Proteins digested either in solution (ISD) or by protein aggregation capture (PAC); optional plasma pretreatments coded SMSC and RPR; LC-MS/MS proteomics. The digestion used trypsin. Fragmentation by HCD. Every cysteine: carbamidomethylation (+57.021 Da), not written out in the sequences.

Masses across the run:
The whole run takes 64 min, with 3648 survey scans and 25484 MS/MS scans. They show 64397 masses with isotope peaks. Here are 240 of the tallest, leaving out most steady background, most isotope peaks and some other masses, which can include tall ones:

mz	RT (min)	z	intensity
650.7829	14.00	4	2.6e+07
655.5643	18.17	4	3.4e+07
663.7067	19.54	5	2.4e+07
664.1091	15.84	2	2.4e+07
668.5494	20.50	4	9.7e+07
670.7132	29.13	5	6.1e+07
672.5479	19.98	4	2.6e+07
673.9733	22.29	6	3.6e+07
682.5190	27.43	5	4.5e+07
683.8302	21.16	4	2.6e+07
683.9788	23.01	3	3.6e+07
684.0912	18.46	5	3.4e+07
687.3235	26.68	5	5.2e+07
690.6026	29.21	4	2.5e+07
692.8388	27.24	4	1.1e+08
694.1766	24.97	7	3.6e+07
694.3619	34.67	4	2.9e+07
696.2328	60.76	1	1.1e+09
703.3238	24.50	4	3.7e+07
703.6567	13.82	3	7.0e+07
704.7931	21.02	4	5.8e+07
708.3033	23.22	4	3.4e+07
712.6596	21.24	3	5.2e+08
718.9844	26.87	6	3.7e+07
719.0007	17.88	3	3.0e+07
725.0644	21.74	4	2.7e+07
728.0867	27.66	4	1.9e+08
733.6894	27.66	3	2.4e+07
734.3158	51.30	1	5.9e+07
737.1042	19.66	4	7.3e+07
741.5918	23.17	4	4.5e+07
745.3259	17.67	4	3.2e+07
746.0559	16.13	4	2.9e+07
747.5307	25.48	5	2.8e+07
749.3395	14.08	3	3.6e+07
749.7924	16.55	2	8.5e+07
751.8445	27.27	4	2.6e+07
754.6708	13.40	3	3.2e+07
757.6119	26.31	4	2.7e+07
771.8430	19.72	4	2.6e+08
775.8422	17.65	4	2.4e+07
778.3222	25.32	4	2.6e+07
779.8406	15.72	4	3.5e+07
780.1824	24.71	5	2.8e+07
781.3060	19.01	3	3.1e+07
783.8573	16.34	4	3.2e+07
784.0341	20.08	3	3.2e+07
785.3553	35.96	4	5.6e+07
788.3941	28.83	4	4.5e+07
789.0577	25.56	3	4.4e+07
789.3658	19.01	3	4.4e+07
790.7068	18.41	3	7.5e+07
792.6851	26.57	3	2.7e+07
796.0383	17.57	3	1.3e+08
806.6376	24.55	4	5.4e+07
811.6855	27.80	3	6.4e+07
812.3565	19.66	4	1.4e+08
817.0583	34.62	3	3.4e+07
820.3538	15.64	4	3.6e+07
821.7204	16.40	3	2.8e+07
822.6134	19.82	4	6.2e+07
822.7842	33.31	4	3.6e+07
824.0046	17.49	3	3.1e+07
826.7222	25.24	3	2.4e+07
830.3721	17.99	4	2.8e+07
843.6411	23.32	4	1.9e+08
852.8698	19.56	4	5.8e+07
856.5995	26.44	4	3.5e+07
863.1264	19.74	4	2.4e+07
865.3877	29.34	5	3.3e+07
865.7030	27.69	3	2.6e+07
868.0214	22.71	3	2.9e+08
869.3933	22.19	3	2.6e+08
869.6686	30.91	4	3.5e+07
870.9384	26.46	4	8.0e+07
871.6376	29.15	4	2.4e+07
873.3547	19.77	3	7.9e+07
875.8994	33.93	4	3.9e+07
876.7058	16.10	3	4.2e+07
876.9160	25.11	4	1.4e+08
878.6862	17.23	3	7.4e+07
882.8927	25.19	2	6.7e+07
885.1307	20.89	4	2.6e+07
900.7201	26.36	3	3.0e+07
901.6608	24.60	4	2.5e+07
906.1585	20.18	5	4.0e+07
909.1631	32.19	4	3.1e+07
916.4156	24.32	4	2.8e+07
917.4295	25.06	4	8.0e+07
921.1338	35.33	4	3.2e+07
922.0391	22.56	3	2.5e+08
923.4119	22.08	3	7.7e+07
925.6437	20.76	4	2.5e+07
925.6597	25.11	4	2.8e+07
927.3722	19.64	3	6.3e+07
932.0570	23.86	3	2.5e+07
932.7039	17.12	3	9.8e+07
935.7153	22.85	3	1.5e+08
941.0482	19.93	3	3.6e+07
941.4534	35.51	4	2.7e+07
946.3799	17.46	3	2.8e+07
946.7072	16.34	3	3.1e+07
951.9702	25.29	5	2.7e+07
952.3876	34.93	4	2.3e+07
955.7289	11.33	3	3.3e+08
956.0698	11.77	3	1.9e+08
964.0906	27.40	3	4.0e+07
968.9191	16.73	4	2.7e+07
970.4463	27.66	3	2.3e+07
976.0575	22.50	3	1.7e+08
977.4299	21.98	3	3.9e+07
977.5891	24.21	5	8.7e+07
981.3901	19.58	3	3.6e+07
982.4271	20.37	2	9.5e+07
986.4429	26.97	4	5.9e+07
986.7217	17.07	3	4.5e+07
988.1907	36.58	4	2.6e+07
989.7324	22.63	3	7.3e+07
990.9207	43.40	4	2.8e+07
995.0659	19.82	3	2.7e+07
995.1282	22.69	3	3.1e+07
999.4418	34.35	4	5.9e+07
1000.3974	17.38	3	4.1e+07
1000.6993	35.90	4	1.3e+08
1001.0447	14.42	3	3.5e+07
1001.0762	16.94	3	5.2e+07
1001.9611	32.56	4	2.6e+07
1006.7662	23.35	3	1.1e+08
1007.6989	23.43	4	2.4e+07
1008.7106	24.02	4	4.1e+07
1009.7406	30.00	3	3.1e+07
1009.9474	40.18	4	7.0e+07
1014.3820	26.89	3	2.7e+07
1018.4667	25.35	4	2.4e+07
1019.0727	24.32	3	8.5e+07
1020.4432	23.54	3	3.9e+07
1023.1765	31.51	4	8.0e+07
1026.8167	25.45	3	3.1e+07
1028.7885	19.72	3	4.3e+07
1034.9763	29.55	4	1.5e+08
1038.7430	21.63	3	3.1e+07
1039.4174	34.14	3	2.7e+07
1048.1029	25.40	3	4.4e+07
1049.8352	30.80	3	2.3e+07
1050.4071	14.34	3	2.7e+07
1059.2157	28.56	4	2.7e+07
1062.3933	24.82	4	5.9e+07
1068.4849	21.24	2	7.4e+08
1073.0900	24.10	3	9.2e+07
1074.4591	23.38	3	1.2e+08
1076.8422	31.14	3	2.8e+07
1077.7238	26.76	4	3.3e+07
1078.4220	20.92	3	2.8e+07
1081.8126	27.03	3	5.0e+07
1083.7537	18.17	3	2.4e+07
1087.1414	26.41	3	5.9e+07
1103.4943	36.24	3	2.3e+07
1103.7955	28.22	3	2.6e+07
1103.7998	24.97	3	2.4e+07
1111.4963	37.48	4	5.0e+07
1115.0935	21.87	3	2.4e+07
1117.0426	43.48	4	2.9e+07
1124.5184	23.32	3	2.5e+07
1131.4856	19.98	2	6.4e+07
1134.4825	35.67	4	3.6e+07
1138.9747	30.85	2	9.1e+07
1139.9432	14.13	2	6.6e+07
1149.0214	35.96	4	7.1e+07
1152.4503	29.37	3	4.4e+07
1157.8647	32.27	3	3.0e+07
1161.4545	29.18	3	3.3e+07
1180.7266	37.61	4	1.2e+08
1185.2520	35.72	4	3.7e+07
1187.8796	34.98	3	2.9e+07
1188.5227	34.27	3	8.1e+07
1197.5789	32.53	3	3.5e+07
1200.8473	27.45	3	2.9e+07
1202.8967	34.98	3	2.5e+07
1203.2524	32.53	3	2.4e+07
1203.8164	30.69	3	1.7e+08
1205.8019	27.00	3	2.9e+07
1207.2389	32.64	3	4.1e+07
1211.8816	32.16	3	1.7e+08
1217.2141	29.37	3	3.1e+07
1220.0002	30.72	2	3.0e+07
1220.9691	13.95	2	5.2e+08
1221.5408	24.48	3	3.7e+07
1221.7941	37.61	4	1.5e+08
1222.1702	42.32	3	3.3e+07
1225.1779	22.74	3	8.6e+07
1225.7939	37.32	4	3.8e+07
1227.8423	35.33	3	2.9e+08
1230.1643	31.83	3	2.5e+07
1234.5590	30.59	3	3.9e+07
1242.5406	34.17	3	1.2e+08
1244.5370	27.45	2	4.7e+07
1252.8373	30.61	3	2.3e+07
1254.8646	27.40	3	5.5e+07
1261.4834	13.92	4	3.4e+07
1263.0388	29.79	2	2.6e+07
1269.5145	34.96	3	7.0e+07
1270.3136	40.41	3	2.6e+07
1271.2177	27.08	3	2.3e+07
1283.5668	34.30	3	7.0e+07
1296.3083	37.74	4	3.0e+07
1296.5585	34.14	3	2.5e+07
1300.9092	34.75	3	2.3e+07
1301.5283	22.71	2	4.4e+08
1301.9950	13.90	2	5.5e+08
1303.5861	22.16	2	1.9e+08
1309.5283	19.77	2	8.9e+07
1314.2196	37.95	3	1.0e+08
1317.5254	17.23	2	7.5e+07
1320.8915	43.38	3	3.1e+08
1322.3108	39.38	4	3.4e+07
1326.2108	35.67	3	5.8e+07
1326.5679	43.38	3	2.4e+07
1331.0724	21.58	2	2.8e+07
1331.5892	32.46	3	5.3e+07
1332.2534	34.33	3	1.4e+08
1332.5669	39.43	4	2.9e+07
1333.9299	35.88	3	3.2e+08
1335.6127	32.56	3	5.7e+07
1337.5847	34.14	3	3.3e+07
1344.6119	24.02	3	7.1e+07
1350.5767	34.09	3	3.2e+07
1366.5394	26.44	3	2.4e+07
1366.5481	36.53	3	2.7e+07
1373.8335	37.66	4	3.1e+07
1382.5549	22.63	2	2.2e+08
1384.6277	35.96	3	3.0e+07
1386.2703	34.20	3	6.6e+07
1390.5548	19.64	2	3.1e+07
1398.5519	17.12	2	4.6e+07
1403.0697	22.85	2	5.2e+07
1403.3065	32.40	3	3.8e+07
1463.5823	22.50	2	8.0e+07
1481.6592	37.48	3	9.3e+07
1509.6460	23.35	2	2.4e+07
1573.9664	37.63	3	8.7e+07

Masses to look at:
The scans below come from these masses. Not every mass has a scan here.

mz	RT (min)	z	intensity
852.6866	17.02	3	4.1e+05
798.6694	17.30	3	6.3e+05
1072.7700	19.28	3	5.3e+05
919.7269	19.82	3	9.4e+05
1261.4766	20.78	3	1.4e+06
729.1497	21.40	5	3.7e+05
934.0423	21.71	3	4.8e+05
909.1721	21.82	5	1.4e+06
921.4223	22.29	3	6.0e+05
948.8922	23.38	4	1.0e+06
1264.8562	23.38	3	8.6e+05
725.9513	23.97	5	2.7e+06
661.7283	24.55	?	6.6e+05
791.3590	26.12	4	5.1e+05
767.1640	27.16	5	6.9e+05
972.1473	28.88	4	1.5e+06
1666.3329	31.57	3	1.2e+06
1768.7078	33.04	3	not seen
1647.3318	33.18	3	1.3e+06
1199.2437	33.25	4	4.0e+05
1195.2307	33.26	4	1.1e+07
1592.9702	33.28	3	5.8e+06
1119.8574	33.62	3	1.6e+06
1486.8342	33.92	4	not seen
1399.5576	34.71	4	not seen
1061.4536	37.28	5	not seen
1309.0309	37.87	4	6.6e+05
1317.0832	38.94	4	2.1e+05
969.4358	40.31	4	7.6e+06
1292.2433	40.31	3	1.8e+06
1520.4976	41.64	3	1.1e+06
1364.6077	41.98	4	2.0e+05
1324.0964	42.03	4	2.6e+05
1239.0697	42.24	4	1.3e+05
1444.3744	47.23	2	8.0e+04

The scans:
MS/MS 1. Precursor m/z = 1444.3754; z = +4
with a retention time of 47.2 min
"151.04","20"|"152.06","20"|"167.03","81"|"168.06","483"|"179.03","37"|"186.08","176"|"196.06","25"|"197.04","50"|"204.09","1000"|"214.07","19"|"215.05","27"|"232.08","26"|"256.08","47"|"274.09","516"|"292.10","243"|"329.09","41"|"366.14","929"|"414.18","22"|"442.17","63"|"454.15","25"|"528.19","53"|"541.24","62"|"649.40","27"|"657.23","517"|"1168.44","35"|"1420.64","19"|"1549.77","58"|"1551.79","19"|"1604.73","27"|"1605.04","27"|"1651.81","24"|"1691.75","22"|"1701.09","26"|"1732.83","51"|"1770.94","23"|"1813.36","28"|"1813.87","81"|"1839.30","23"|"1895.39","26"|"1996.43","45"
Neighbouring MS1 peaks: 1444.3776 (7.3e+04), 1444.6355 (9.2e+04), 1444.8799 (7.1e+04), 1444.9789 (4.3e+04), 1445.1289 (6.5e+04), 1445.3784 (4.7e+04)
Putative peptide: unknown

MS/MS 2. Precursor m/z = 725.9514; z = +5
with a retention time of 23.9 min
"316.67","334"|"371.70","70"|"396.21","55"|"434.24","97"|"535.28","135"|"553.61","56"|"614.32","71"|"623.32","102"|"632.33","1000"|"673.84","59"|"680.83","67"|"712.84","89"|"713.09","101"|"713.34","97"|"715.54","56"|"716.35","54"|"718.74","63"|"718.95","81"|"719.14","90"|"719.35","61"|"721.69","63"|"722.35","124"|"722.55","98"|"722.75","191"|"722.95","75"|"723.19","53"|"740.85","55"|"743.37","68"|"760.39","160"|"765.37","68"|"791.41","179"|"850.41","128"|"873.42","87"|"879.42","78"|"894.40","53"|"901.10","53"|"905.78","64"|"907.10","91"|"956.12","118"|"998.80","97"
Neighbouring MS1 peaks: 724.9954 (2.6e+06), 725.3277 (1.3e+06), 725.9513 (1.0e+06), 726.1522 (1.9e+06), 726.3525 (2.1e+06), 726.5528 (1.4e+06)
Putative peptide: TTRPTPHPTGAQTQTTFTTHMPSASTEQPTATSR
Chance of being right: 0.90
Fragment annotation:
  316.67 y6^2
  371.70 y7-H2O^2
  396.21 b7^2
  434.24 y4
  535.28 y5
  614.32 y6-H2O
  623.32 b12^2
  632.33 y6
  673.84 b13^2
  721.69 b20^3
  722.35 parent-H2O^5
  722.55 parent-NH3^5
  722.75 parent-NH3^5 M+1
  722.95 parent-NH3^5 M+2
  743.37 y7-NH3
  760.39 y7
  765.37 b21^3
  791.41 b7
  850.41 b24^3
  879.42 b25^3
  956.12 b27^3
  998.80 b28^3

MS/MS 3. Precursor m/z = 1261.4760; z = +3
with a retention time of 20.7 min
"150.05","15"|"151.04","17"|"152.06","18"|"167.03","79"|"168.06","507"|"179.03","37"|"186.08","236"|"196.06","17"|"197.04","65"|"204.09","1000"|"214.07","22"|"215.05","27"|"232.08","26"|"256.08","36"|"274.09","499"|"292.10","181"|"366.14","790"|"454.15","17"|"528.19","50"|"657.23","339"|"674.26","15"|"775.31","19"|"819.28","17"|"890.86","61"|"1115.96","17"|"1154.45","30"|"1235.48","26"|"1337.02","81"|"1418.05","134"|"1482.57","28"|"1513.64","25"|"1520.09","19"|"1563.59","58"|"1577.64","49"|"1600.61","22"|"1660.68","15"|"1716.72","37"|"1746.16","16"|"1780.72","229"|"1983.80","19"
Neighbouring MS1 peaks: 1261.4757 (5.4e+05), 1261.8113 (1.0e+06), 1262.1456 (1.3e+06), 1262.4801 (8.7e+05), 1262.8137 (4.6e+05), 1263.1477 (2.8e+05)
Putative peptide: not identified

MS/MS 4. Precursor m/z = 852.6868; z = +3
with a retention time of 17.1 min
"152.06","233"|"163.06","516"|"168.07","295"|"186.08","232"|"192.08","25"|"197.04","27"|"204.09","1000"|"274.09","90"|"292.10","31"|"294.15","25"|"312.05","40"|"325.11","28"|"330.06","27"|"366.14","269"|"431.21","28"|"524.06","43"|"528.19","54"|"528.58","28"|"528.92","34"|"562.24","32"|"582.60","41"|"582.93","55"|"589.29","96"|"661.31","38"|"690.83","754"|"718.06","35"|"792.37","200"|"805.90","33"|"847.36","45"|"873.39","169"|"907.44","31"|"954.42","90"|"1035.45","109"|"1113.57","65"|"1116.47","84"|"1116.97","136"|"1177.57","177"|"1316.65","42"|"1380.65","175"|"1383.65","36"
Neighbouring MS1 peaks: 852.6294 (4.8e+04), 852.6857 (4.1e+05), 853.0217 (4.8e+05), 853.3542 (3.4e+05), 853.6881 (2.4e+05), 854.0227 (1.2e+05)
Putative peptide: NSTTLVMHM[+15.9949]K carrying about 1378 Da of N-glycan of unsettled composition
Chance of being right: 0.90
Fragment annotation:
  168.07 oxonium HexNAc-2H2O
  186.08 oxonium HexNAc-H2O
  204.09 oxonium HexNAc
  294.15 y2
  366.14 oxonium HexHexNAc
  431.21 y3
  528.19 oxonium Hex2HexNAc
  528.58 Y2^3
  528.92 Y2^3 M+1
  562.24 y4
  582.60 Y3^3
  582.93 Y3^3 M+1
  589.29 Y0^2
  661.31 y5
  690.83 Y1^2
  792.37 Y2^2
  873.39 Y3^2
  954.42 Y4^2
  1035.45 Y5^2
  1177.57 Y0
  1380.65 Y1

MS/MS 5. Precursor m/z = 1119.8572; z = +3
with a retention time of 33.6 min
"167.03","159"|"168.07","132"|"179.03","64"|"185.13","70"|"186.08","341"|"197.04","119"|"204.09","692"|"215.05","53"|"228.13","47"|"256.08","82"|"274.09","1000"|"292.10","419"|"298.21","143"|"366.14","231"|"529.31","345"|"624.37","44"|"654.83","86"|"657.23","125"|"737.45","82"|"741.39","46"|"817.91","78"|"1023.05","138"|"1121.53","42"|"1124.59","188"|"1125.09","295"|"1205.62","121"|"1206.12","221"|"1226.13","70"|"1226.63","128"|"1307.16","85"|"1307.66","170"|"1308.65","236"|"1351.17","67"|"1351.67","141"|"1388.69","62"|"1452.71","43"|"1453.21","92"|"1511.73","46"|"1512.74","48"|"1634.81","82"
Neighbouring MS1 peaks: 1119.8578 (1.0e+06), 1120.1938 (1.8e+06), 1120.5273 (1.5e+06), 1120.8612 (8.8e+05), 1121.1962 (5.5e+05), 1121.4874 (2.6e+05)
Putative peptide: no peptide assigned

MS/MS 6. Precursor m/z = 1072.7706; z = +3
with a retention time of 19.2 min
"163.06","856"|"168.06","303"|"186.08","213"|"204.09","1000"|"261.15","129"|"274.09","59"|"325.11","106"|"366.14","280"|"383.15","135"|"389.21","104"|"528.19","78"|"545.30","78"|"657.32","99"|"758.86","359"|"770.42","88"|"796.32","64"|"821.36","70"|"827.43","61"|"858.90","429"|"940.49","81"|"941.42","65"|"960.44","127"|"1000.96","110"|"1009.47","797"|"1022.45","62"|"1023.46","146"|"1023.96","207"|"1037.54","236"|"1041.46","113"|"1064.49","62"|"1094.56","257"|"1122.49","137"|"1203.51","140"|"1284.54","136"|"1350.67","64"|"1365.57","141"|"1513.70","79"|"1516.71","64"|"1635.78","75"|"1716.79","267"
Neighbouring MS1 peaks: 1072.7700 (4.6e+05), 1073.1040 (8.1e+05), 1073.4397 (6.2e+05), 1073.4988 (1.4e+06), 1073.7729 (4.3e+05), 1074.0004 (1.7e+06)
Putative peptide: no peptide assigned

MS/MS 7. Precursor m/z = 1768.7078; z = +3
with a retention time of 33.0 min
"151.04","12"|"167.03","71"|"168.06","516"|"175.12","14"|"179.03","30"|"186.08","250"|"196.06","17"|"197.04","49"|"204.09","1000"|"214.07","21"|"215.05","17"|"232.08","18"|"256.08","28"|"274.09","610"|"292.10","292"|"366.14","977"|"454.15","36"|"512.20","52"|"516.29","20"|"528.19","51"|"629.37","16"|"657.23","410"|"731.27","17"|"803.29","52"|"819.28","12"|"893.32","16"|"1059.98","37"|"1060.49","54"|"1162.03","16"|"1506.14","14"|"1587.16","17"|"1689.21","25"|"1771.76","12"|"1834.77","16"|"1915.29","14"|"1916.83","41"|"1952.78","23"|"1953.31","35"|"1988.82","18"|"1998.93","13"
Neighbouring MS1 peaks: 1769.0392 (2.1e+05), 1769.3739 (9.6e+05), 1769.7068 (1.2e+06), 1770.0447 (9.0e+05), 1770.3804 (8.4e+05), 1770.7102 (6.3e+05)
Putative peptide: no confident match

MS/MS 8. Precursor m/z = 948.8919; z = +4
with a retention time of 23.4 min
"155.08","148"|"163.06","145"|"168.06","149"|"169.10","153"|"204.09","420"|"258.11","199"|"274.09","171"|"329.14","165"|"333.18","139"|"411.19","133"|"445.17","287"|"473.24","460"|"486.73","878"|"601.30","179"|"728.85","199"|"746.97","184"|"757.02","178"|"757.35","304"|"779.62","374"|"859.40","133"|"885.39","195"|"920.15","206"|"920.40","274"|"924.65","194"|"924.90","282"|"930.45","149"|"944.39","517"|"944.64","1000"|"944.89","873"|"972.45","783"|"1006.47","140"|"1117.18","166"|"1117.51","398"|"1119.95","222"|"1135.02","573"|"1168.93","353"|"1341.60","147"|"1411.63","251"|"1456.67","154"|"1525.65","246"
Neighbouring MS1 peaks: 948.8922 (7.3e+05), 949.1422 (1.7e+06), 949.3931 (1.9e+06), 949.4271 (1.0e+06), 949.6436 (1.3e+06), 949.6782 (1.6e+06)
Putative peptide: QAEVANQETKEDLPAEN[+0.9840]GET[+79.9663]KTEESPAS[+79.9663]DEAGEK
Chance of being right: 0.45
Fragment annotation:
  258.11 int EAG
  329.14 b3
  333.18 y3
  411.19 b4-NH3
  728.85 b13^2
  779.62 y21^3
  885.39 y9-H3PO4
  944.39 parent-H2O^4
  944.64 parent-NH3^4
  944.89 parent-NH3^4 M+1
  1119.95 y21-H3PO4^2
  1168.93 y21^2
  1456.67 b13

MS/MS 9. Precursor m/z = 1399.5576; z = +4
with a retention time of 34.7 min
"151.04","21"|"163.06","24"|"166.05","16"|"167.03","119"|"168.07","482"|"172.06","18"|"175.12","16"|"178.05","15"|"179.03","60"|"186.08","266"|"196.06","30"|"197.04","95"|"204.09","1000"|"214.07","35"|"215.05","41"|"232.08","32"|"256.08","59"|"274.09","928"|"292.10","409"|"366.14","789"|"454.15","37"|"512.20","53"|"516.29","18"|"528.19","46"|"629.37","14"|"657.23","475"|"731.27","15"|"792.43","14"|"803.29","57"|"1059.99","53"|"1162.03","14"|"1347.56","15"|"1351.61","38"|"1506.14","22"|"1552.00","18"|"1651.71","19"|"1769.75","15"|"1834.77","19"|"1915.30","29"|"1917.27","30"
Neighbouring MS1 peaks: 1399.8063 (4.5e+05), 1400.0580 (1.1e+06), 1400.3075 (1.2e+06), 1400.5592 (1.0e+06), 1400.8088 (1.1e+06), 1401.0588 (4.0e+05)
Putative peptide: unassigned

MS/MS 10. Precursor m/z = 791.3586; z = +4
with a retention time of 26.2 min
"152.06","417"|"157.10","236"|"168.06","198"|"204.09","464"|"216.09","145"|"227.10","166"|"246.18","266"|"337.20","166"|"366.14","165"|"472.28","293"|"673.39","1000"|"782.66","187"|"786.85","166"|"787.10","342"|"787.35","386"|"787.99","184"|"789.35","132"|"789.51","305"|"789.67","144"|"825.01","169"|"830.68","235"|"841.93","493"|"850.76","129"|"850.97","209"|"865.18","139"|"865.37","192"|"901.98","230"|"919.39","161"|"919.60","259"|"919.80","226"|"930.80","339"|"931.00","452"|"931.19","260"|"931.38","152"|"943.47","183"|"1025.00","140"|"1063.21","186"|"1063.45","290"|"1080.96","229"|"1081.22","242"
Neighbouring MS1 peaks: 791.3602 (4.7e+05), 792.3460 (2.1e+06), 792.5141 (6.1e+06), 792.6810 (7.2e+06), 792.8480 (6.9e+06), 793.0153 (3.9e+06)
Putative peptide: unidentified

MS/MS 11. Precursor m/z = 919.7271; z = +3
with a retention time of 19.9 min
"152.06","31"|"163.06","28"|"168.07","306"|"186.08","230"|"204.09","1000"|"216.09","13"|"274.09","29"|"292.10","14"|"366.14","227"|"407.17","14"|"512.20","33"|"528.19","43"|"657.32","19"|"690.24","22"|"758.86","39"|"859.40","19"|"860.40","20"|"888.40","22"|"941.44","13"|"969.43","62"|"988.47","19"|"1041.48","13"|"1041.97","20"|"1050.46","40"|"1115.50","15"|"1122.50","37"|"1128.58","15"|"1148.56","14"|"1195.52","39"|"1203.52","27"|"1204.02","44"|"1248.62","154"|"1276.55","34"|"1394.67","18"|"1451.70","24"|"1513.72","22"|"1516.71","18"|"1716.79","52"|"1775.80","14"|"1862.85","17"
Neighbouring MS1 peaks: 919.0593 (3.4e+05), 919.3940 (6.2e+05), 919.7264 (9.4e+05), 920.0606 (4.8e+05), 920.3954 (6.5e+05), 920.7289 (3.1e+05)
Putative peptide: not identified

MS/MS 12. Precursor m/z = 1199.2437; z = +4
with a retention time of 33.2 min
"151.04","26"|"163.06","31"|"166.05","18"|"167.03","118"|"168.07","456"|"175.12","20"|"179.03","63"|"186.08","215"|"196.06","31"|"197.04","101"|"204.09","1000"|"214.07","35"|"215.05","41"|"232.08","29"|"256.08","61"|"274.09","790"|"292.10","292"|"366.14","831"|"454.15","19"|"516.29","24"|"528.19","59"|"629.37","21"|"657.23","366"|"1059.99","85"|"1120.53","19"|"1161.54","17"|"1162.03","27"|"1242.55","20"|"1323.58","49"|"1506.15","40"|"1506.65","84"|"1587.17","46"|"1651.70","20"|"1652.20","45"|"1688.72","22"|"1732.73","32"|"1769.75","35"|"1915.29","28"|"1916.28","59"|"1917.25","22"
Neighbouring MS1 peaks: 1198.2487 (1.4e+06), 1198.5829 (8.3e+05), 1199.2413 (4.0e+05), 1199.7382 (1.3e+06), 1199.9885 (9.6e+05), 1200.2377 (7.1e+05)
Putative peptide: QDQCIYNTTYLNVQR with an N-glycan of about 2878 Da, composition not settled
Chance of being right: 0.90
Fragment annotation:
  168.07 oxonium HexNAc-2H2O
  175.12 y1
  186.08 oxonium HexNAc-H2O
  204.09 oxonium HexNAc
  274.09 oxonium NeuAc-H2O
  292.10 oxonium NeuAc
  366.14 oxonium HexHexNAc
  516.29 y4
  528.19 oxonium Hex2HexNAc
  629.37 y5
  657.23 oxonium HexHexNAcNeuAc
  1059.99 Y1^2
  1161.54 Y2^2
  1242.55 Y3^2
  1323.58 Y4^2

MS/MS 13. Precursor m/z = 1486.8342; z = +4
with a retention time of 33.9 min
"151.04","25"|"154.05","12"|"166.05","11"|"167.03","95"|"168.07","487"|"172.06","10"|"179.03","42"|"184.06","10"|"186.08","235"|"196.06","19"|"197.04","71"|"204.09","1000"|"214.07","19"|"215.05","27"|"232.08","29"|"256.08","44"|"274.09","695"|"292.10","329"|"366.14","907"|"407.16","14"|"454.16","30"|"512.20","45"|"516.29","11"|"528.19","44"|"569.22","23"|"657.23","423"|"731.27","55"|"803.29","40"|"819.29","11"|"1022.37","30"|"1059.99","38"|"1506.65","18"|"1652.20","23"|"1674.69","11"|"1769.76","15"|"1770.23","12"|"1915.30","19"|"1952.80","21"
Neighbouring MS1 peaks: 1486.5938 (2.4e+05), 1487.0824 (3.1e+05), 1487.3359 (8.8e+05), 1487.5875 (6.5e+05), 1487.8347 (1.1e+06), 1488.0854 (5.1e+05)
Putative peptide: not identified

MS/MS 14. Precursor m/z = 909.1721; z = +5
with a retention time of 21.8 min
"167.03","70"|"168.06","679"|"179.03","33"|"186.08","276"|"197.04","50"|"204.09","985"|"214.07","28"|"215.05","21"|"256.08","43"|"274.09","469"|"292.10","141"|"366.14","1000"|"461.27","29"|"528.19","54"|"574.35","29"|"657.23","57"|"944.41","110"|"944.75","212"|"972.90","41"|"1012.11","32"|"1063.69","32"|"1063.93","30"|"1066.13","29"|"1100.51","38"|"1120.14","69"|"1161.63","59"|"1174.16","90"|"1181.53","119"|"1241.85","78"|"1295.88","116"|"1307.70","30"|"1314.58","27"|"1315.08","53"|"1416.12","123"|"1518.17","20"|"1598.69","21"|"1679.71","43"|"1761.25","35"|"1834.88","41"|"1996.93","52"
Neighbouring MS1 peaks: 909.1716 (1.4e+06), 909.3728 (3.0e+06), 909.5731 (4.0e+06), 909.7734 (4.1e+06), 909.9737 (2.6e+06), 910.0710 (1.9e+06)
Putative peptide: no confident match

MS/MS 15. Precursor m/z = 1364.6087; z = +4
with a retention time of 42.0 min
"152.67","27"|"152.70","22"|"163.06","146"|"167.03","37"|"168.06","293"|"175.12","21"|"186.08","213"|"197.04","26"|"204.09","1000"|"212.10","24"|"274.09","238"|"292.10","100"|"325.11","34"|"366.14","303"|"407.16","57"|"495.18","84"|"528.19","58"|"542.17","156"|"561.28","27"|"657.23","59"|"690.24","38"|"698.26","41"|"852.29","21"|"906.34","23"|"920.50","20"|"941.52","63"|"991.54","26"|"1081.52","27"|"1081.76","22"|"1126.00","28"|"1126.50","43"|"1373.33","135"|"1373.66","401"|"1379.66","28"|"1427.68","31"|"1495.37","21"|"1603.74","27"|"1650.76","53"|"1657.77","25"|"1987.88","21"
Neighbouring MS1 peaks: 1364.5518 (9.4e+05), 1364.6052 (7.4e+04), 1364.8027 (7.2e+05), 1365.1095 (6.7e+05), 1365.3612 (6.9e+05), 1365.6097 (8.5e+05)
Putative peptide: unidentified

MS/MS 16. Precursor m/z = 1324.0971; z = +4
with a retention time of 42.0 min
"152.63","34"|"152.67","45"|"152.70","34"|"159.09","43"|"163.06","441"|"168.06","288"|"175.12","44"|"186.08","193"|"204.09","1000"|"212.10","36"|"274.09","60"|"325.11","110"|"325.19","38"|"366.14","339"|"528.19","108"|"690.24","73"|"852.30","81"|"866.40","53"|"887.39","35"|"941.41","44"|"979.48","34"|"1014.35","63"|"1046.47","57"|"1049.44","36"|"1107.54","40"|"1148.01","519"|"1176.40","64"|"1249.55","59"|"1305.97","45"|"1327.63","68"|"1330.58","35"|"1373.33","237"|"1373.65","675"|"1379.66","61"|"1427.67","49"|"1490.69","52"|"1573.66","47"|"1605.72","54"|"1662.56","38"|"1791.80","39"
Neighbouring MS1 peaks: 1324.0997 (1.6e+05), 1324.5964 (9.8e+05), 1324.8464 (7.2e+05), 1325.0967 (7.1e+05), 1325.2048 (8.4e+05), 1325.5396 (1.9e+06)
Putative peptide: unassigned

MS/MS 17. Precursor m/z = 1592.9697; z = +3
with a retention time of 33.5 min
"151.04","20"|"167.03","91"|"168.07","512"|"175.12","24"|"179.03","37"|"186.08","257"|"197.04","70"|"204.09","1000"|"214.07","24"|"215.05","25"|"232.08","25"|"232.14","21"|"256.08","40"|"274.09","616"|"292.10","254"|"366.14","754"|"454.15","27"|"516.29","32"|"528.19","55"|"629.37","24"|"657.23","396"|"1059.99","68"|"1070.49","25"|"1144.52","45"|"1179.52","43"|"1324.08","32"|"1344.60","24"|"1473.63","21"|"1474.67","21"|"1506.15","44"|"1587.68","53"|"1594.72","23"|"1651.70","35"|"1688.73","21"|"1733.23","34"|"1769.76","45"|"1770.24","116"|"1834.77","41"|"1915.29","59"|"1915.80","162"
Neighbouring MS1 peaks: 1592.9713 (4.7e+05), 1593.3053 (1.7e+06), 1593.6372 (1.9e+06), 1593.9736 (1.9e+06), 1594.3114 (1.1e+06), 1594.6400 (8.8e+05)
Putative peptide: no reliable match

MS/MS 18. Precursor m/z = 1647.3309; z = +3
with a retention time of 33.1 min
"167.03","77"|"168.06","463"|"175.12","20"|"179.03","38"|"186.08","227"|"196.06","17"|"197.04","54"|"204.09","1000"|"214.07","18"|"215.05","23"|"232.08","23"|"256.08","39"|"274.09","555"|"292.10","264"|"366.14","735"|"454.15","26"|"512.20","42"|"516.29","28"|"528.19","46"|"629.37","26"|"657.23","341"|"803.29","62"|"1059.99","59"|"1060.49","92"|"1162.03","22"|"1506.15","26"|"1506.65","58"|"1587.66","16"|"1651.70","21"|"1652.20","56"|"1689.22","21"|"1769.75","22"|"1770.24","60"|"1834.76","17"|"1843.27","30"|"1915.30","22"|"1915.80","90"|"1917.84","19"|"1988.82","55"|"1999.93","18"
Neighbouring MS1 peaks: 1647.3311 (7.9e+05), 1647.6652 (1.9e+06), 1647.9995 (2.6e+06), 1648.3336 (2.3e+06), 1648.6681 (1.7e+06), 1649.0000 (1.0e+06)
Putative peptide: no peptide assigned

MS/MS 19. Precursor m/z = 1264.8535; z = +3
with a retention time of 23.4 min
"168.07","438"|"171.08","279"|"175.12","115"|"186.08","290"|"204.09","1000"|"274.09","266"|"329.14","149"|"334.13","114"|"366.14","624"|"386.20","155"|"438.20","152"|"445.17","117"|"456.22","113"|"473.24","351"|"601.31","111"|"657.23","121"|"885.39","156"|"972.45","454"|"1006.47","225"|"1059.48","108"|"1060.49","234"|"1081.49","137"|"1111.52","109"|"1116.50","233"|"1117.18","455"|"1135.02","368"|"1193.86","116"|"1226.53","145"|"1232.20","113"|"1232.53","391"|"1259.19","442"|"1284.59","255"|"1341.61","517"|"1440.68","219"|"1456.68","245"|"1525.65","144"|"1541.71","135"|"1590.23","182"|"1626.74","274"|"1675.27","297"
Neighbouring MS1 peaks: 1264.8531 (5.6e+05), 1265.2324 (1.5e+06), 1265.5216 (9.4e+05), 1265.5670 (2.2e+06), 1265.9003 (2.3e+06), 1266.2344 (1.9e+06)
Putative peptide: no confident match

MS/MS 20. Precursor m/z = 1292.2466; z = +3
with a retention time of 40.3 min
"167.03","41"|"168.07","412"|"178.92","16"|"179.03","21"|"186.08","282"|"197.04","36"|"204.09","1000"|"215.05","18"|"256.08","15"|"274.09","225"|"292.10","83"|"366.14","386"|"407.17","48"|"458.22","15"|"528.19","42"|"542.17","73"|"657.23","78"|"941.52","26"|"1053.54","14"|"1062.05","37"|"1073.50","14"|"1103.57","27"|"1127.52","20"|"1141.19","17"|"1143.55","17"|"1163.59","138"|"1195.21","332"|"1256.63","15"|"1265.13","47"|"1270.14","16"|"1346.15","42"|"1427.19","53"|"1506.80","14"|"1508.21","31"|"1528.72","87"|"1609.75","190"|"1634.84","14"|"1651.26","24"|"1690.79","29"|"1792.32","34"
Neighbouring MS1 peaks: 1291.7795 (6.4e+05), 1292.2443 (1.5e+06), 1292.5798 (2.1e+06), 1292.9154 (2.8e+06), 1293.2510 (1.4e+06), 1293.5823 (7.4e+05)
Putative peptide: VDKDLQSLEDILHQVEN[+1751.6242]K
Chance of being right: 0.90
Fragment annotation:
  168.07 oxonium HexNAc-2H2O
  186.08 oxonium HexNAc-H2O
  204.09 oxonium HexNAc
  274.09 oxonium NeuAc-H2O
  292.10 oxonium NeuAc
  366.14 oxonium HexHexNAc
  458.22 b4
  528.19 oxonium Hex2HexNAc
  657.23 oxonium HexHexNAcNeuAc
  1062.05 Y0^2
  1143.55 b10
  1163.59 Y1^2
  1256.63 b11
  1265.13 Y2^2
  1346.15 Y3^2
  1427.19 Y4^2
  1506.80 b13
  1508.21 Y5^2
  1634.84 b14

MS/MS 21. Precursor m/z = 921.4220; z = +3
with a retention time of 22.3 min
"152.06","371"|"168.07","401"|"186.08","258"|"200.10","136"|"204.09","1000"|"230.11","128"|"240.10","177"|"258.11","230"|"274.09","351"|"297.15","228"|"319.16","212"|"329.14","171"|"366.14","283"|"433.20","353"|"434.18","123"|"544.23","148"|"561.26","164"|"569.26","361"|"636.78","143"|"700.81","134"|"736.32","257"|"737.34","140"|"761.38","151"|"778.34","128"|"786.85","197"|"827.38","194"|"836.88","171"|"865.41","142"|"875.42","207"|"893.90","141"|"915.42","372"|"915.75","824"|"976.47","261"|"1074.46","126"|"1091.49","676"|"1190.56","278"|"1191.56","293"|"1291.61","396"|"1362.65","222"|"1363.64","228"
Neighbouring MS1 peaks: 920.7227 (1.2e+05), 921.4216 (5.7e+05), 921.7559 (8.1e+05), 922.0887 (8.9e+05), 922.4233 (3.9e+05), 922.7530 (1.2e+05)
Putative peptide: QEAKEPAQCTEQATVDTNSLQNGDK
Chance of being right: 0.99
Fragment annotation:
  200.10 int AQ
  230.11 a2
  240.10 b2-H2O
  258.11 b2
  297.15 int PAQ
  319.16 y3
  329.14 b3
  433.20 y4
  544.23 y5-NH3
  561.26 y5
  569.26 b5-NH3
  636.78 b11^2
  700.81 b12^2
  736.32 b13^2
  737.34 b7-NH3
  761.38 y7
  778.34 b14-NH3^2
  786.85 b14^2
  827.38 b15-H2O^2
  865.41 b8-NH3
  875.42 y8
  893.90 b16^2
  915.42 parent-H2O^3
  915.75 parent-NH3^3
  976.47 y9
  1074.46 y10-NH3
  1091.49 y10
  1190.56 y11
  1191.56 y11 M+1
  1291.61 y12
  1362.65 y13
  1363.64 y13 M+1

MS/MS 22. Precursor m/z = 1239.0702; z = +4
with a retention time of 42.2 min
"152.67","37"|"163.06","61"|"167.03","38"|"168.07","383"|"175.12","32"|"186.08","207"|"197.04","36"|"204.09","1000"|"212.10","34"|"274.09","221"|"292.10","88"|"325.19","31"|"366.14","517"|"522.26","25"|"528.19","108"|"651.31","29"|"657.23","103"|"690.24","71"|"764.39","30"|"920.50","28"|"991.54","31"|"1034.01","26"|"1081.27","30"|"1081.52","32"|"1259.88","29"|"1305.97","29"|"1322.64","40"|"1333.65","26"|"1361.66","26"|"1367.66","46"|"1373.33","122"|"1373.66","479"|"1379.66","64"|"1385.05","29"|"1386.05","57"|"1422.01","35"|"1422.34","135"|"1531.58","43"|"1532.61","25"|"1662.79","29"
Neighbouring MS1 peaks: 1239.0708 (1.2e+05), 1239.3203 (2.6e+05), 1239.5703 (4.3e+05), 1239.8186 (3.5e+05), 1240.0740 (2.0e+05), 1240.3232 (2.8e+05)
Putative peptide: MTPNLLHLAPENFYISHSPNSTAGPSCTLLEEAFR plus an N-glycan near 1038 Da; its composition is open
Chance of being right: 0.90
Fragment annotation:
  168.07 oxonium HexNAc-2H2O
  175.12 y1
  186.08 oxonium HexNAc-H2O
  204.09 oxonium HexNAc
  212.10 int PN
  325.19 int PNL
  366.14 oxonium HexHexNAc
  522.26 y4
  528.19 oxonium Hex2HexNAc
  651.31 y5
  764.39 y6
  920.50 b8
  991.54 b9
  1322.64 y11
  1361.66 y12-H2O
  1373.33 Y1^3
  1373.66 Y1^3 M+1
  1379.66 y12
  1422.01 Y1+Fuc^3
  1422.34 Y1+Fuc^3 M+1

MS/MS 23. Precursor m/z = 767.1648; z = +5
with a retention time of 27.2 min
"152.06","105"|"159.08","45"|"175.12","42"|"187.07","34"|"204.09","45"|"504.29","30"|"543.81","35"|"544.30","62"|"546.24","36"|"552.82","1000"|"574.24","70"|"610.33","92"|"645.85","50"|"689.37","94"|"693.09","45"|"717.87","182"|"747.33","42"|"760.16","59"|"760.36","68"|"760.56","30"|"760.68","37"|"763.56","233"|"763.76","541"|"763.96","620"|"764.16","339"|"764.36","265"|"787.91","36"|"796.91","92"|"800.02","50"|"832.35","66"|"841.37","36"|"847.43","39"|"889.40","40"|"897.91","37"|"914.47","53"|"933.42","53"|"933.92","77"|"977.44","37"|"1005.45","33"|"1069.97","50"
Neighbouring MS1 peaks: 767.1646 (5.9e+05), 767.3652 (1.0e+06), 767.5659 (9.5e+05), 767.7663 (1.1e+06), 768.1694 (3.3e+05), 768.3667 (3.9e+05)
Putative peptide: MGFTHPPGHLSGCQSSLASGETGTGSADPPGGPRPGLTR
Chance of being right: 0.90
Fragment annotation:
  159.08 int AS
  175.12 y1
  187.07 int GE
  504.29 y10^2
  543.81 y11-H2O^2
  544.30 y11-NH3^2
  552.82 y11^2
  574.24 b5
  610.33 y12^2
  645.85 y13^2
  689.37 y14^2
  717.87 y15^2
  747.33 b22^3
  763.56 parent-H2O^5
  763.76 parent-NH3^5
  763.96 parent-NH3^5 M+1
  764.16 parent-NH3^5 M+2
  764.36 parent-NH3^5 M+3
  787.91 y17-H2O^2
  796.91 y17^2
  800.02 b24^3
  832.35 b16-H2O^2
  841.37 b16^2
  847.43 y18^2
  897.91 b17^2
  933.42 b18^2
  933.92 b18^2 M+1
  1005.45 b20^2
  1069.97 b21^2

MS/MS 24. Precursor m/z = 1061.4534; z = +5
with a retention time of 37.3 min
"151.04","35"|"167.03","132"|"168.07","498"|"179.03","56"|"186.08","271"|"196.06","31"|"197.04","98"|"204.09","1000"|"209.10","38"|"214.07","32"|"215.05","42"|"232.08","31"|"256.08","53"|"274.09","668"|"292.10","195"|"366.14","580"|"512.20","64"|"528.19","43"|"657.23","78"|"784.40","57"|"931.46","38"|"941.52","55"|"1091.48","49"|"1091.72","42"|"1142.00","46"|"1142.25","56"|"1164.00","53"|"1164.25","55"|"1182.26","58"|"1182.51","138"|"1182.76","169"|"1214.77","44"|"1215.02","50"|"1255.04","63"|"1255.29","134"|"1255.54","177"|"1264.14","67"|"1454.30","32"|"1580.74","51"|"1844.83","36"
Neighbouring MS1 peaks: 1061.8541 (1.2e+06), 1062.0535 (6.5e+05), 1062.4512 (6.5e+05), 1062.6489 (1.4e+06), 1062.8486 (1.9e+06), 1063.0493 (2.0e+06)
Putative peptide: no peptide assigned

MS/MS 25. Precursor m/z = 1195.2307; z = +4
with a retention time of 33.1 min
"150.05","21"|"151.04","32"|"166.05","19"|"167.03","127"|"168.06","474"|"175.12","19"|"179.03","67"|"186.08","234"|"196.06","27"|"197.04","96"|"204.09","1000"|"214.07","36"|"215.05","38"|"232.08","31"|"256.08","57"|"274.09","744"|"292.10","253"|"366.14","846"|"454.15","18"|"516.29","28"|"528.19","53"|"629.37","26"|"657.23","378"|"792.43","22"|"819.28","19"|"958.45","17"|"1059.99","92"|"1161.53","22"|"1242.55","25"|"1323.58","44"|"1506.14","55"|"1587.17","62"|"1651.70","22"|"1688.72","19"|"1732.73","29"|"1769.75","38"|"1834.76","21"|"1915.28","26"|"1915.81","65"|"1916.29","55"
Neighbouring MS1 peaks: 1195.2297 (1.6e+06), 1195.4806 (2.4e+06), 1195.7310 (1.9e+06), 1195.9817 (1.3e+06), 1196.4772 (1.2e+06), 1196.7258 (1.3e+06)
Putative peptide: QDQCIYN[+2861.0001]TTYLNVQR as its M+1 isotope
Chance of being right: 0.90
Fragment annotation:
  168.06 oxonium HexNAc-2H2O
  175.12 y1
  186.08 oxonium HexNAc-H2O
  204.09 oxonium HexNAc
  274.09 oxonium NeuAc-H2O
  292.10 oxonium NeuAc
  366.14 oxonium HexHexNAc
  516.29 y4
  528.19 oxonium Hex2HexNAc
  629.37 y5
  657.23 oxonium HexHexNAcNeuAc
  792.43 y6
  958.45 Y0^2
  1059.99 Y1^2
  1161.53 Y2^2
  1242.55 Y3^2
  1323.58 Y4^2

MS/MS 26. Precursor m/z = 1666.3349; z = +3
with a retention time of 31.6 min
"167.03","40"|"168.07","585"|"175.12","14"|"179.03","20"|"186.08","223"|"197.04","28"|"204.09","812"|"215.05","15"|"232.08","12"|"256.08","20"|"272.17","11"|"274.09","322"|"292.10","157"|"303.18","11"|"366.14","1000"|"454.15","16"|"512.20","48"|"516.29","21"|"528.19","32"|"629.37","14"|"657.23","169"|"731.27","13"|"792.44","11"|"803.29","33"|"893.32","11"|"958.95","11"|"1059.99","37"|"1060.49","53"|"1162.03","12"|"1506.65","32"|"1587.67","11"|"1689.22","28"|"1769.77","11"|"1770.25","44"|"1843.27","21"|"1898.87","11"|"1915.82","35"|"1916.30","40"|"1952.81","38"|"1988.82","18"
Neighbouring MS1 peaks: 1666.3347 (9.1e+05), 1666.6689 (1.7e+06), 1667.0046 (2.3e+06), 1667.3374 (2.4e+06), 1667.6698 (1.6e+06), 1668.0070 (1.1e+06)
Putative peptide: no confident match

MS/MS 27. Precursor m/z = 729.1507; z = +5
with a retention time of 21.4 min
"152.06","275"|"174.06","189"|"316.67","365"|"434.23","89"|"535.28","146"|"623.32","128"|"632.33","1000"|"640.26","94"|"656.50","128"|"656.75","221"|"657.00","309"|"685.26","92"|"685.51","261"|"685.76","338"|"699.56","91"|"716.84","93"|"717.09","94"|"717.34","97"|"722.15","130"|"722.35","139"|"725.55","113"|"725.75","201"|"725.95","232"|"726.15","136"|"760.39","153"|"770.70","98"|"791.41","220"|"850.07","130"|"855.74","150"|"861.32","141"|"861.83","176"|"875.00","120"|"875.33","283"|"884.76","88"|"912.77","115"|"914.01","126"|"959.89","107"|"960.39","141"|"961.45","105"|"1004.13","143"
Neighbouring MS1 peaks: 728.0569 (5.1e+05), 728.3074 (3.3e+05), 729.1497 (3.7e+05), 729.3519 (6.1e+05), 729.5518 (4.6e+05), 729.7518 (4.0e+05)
Against scan 2, the neutral mass is about 16.00 Da heavier. Shared peaks include scan 2's b7, b12^2, y4, y5, y6, y6^2 and y7. Shifted by that mass, divided by the ion's charge: scan 2's b21^3 to 770.70, b24^3 to 855.74, b25^3 to 884.76, b27^3 to 961.45, b28^3 to 1004.13.
Putative peptide: TTRPTPHPTGAQTQTTFTTHM[+15.9949]PSASTEQPTATSR
Chance of being right: 0.60
Other contenders: TTRPTPHPTGAQTQTTFTTHMP[+15.9949]SASTEQPTATSR (0.25)
Fragment annotation (first sequence):
  316.67 y6^2
  434.23 y4
  535.28 y5
  623.32 b12^2
  632.33 y6
  725.55 parent-H2O^5
  725.75 parent-NH3^5
  725.95 parent-NH3^5 M+1
  726.15 parent-NH3^5 M+2
  760.39 y7
  770.70 b21^3
  791.41 b7
  855.74 b24^3
  884.76 b25^3
  961.45 b27^3
  1004.13 b28^3

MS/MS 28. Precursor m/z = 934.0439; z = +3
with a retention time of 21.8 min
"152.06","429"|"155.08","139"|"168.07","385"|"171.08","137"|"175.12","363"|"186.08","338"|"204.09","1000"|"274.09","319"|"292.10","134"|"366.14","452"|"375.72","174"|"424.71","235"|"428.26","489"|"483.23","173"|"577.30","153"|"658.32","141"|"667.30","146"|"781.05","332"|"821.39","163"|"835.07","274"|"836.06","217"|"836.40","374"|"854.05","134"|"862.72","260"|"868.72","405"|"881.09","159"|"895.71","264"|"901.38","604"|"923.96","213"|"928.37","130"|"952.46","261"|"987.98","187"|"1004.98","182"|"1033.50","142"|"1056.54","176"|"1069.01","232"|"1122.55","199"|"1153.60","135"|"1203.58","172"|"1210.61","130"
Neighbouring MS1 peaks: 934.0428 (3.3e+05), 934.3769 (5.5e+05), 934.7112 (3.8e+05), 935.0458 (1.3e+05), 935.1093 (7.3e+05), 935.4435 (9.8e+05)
Putative peptide: RAAS[+79.9663]DGQYENQSPEATS[+79.9663]PRS[+79.9663]PGVR
Chance of being right: 0.35
Other contenders: RAASDGQYENQS[+79.9663]PEATS[+79.9663]PRS[+79.9663]PGVR (0.10); RAAS[+79.9663]DGQYENQS[+79.9663]PEATSPRS[+79.9663]PGVR (0.05)
Fragment annotation (first sequence):
  175.12 y1
  375.72 y7-H3PO4^2
  424.71 y7^2
  428.26 y4
  483.23 b5-H3PO4
  658.32 y12-H3PO4^2
  901.38 parent-H3PO4^3
  928.37 parent-NH3^3

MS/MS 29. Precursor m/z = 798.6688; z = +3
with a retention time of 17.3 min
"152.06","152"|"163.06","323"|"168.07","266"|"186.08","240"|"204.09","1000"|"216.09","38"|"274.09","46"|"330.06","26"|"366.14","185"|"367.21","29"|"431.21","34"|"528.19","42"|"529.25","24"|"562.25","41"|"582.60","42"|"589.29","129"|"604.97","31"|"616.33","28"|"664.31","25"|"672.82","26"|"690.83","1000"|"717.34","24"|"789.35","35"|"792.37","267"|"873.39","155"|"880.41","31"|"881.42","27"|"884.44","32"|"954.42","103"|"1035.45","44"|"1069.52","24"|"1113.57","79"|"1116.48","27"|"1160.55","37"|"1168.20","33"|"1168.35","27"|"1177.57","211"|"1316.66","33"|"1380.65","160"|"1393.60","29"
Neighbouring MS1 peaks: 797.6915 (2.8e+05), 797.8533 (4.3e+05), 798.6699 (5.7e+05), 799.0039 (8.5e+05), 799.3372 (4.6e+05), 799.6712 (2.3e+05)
Putative peptide: N[+1216.4229]STTLVMHM[+15.9949]K
Chance of being right: 0.90
Fragment annotation:
  168.07 oxonium HexNAc-2H2O
  186.08 oxonium HexNAc-H2O
  204.09 oxonium HexNAc
  366.14 oxonium HexHexNAc
  367.21 y3-CH4SO
  431.21 y3
  528.19 oxonium Hex2HexNAc
  562.25 y4
  582.60 Y3^3
  589.29 Y0^2
  616.33 b6
  690.83 Y1^2
  792.37 Y2^2
  873.39 Y3^2
  884.44 b8
  954.42 Y4^2
  1035.45 Y5^2
  1177.57 Y0
  1380.65 Y1

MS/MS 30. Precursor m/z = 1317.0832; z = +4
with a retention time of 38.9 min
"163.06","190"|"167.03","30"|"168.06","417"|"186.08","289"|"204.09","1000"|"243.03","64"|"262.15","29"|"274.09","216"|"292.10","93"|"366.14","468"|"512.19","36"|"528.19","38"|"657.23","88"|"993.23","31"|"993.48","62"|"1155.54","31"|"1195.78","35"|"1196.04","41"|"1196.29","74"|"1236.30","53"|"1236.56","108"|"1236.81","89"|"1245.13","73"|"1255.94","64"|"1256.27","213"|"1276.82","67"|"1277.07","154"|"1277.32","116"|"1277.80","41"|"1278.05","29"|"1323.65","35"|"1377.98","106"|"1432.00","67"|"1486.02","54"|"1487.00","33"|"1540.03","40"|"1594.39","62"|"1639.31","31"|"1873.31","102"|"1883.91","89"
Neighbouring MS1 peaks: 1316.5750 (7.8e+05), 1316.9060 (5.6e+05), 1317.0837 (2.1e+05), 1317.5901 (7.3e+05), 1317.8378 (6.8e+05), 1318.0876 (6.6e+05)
Putative peptide: no confident match

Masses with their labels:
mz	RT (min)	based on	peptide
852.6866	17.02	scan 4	NSTTLVMHM[+15.9949]K plus an N-glycan near 1378 Da; its composition is open
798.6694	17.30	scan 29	N[+1216.4229]STTLVMHM[+15.9949]K
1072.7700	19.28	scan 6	unlabelled
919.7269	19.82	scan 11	unlabelled
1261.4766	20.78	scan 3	unlabelled
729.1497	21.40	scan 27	TTRPTPHPTGAQTQTTFTTHM[+15.9949]PSASTEQPTATSR (site uncertain)
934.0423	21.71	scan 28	RAAS[+79.9663]DGQYENQSPEATS[+79.9663]PRS[+79.9663]PGVR (only a guess)
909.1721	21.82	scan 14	unlabelled
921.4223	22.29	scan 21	QEAKEPAQCTEQATVDTNSLQNGDK
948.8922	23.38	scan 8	QAEVANQETKEDLPAEN[+0.9840]GET[+79.9663]KTEESPAS[+79.9663]DEAGEK (only a guess)
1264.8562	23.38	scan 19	unlabelled
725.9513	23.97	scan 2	TTRPTPHPTGAQTQTTFTTHMPSASTEQPTATSR
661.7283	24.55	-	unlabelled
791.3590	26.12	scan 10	unlabelled
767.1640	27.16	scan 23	MGFTHPPGHLSGCQSSLASGETGTGSADPPGGPRPGLTR
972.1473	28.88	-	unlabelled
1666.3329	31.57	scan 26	unlabelled
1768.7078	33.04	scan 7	unlabelled
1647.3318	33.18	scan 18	unlabelled
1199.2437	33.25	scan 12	QDQCIYNTTYLNVQR, glycosylated (about 2878 Da of glycan, composition uncertain)
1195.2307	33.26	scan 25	QDQCIYN[+2861.0001]TTYLNVQR as its M+1 isotope
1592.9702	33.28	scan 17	unlabelled
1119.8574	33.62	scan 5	unlabelled
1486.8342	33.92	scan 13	unlabelled
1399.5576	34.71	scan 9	unlabelled
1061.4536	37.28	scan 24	unlabelled
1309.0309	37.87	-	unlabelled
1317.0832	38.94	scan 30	unlabelled
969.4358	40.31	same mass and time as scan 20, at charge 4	VDKDLQSLEDILHQVEN[+1751.6242]K
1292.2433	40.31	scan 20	VDKDLQSLEDILHQVEN[+1751.6242]K
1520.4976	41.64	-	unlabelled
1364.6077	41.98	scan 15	unlabelled
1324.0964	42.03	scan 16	unlabelled
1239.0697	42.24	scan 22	MTPNLLHLAPENFYISHSPNSTAGPSCTLLEEAFR carrying about 1038 Da of N-glycan of unsettled composition
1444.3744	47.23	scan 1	unlabelled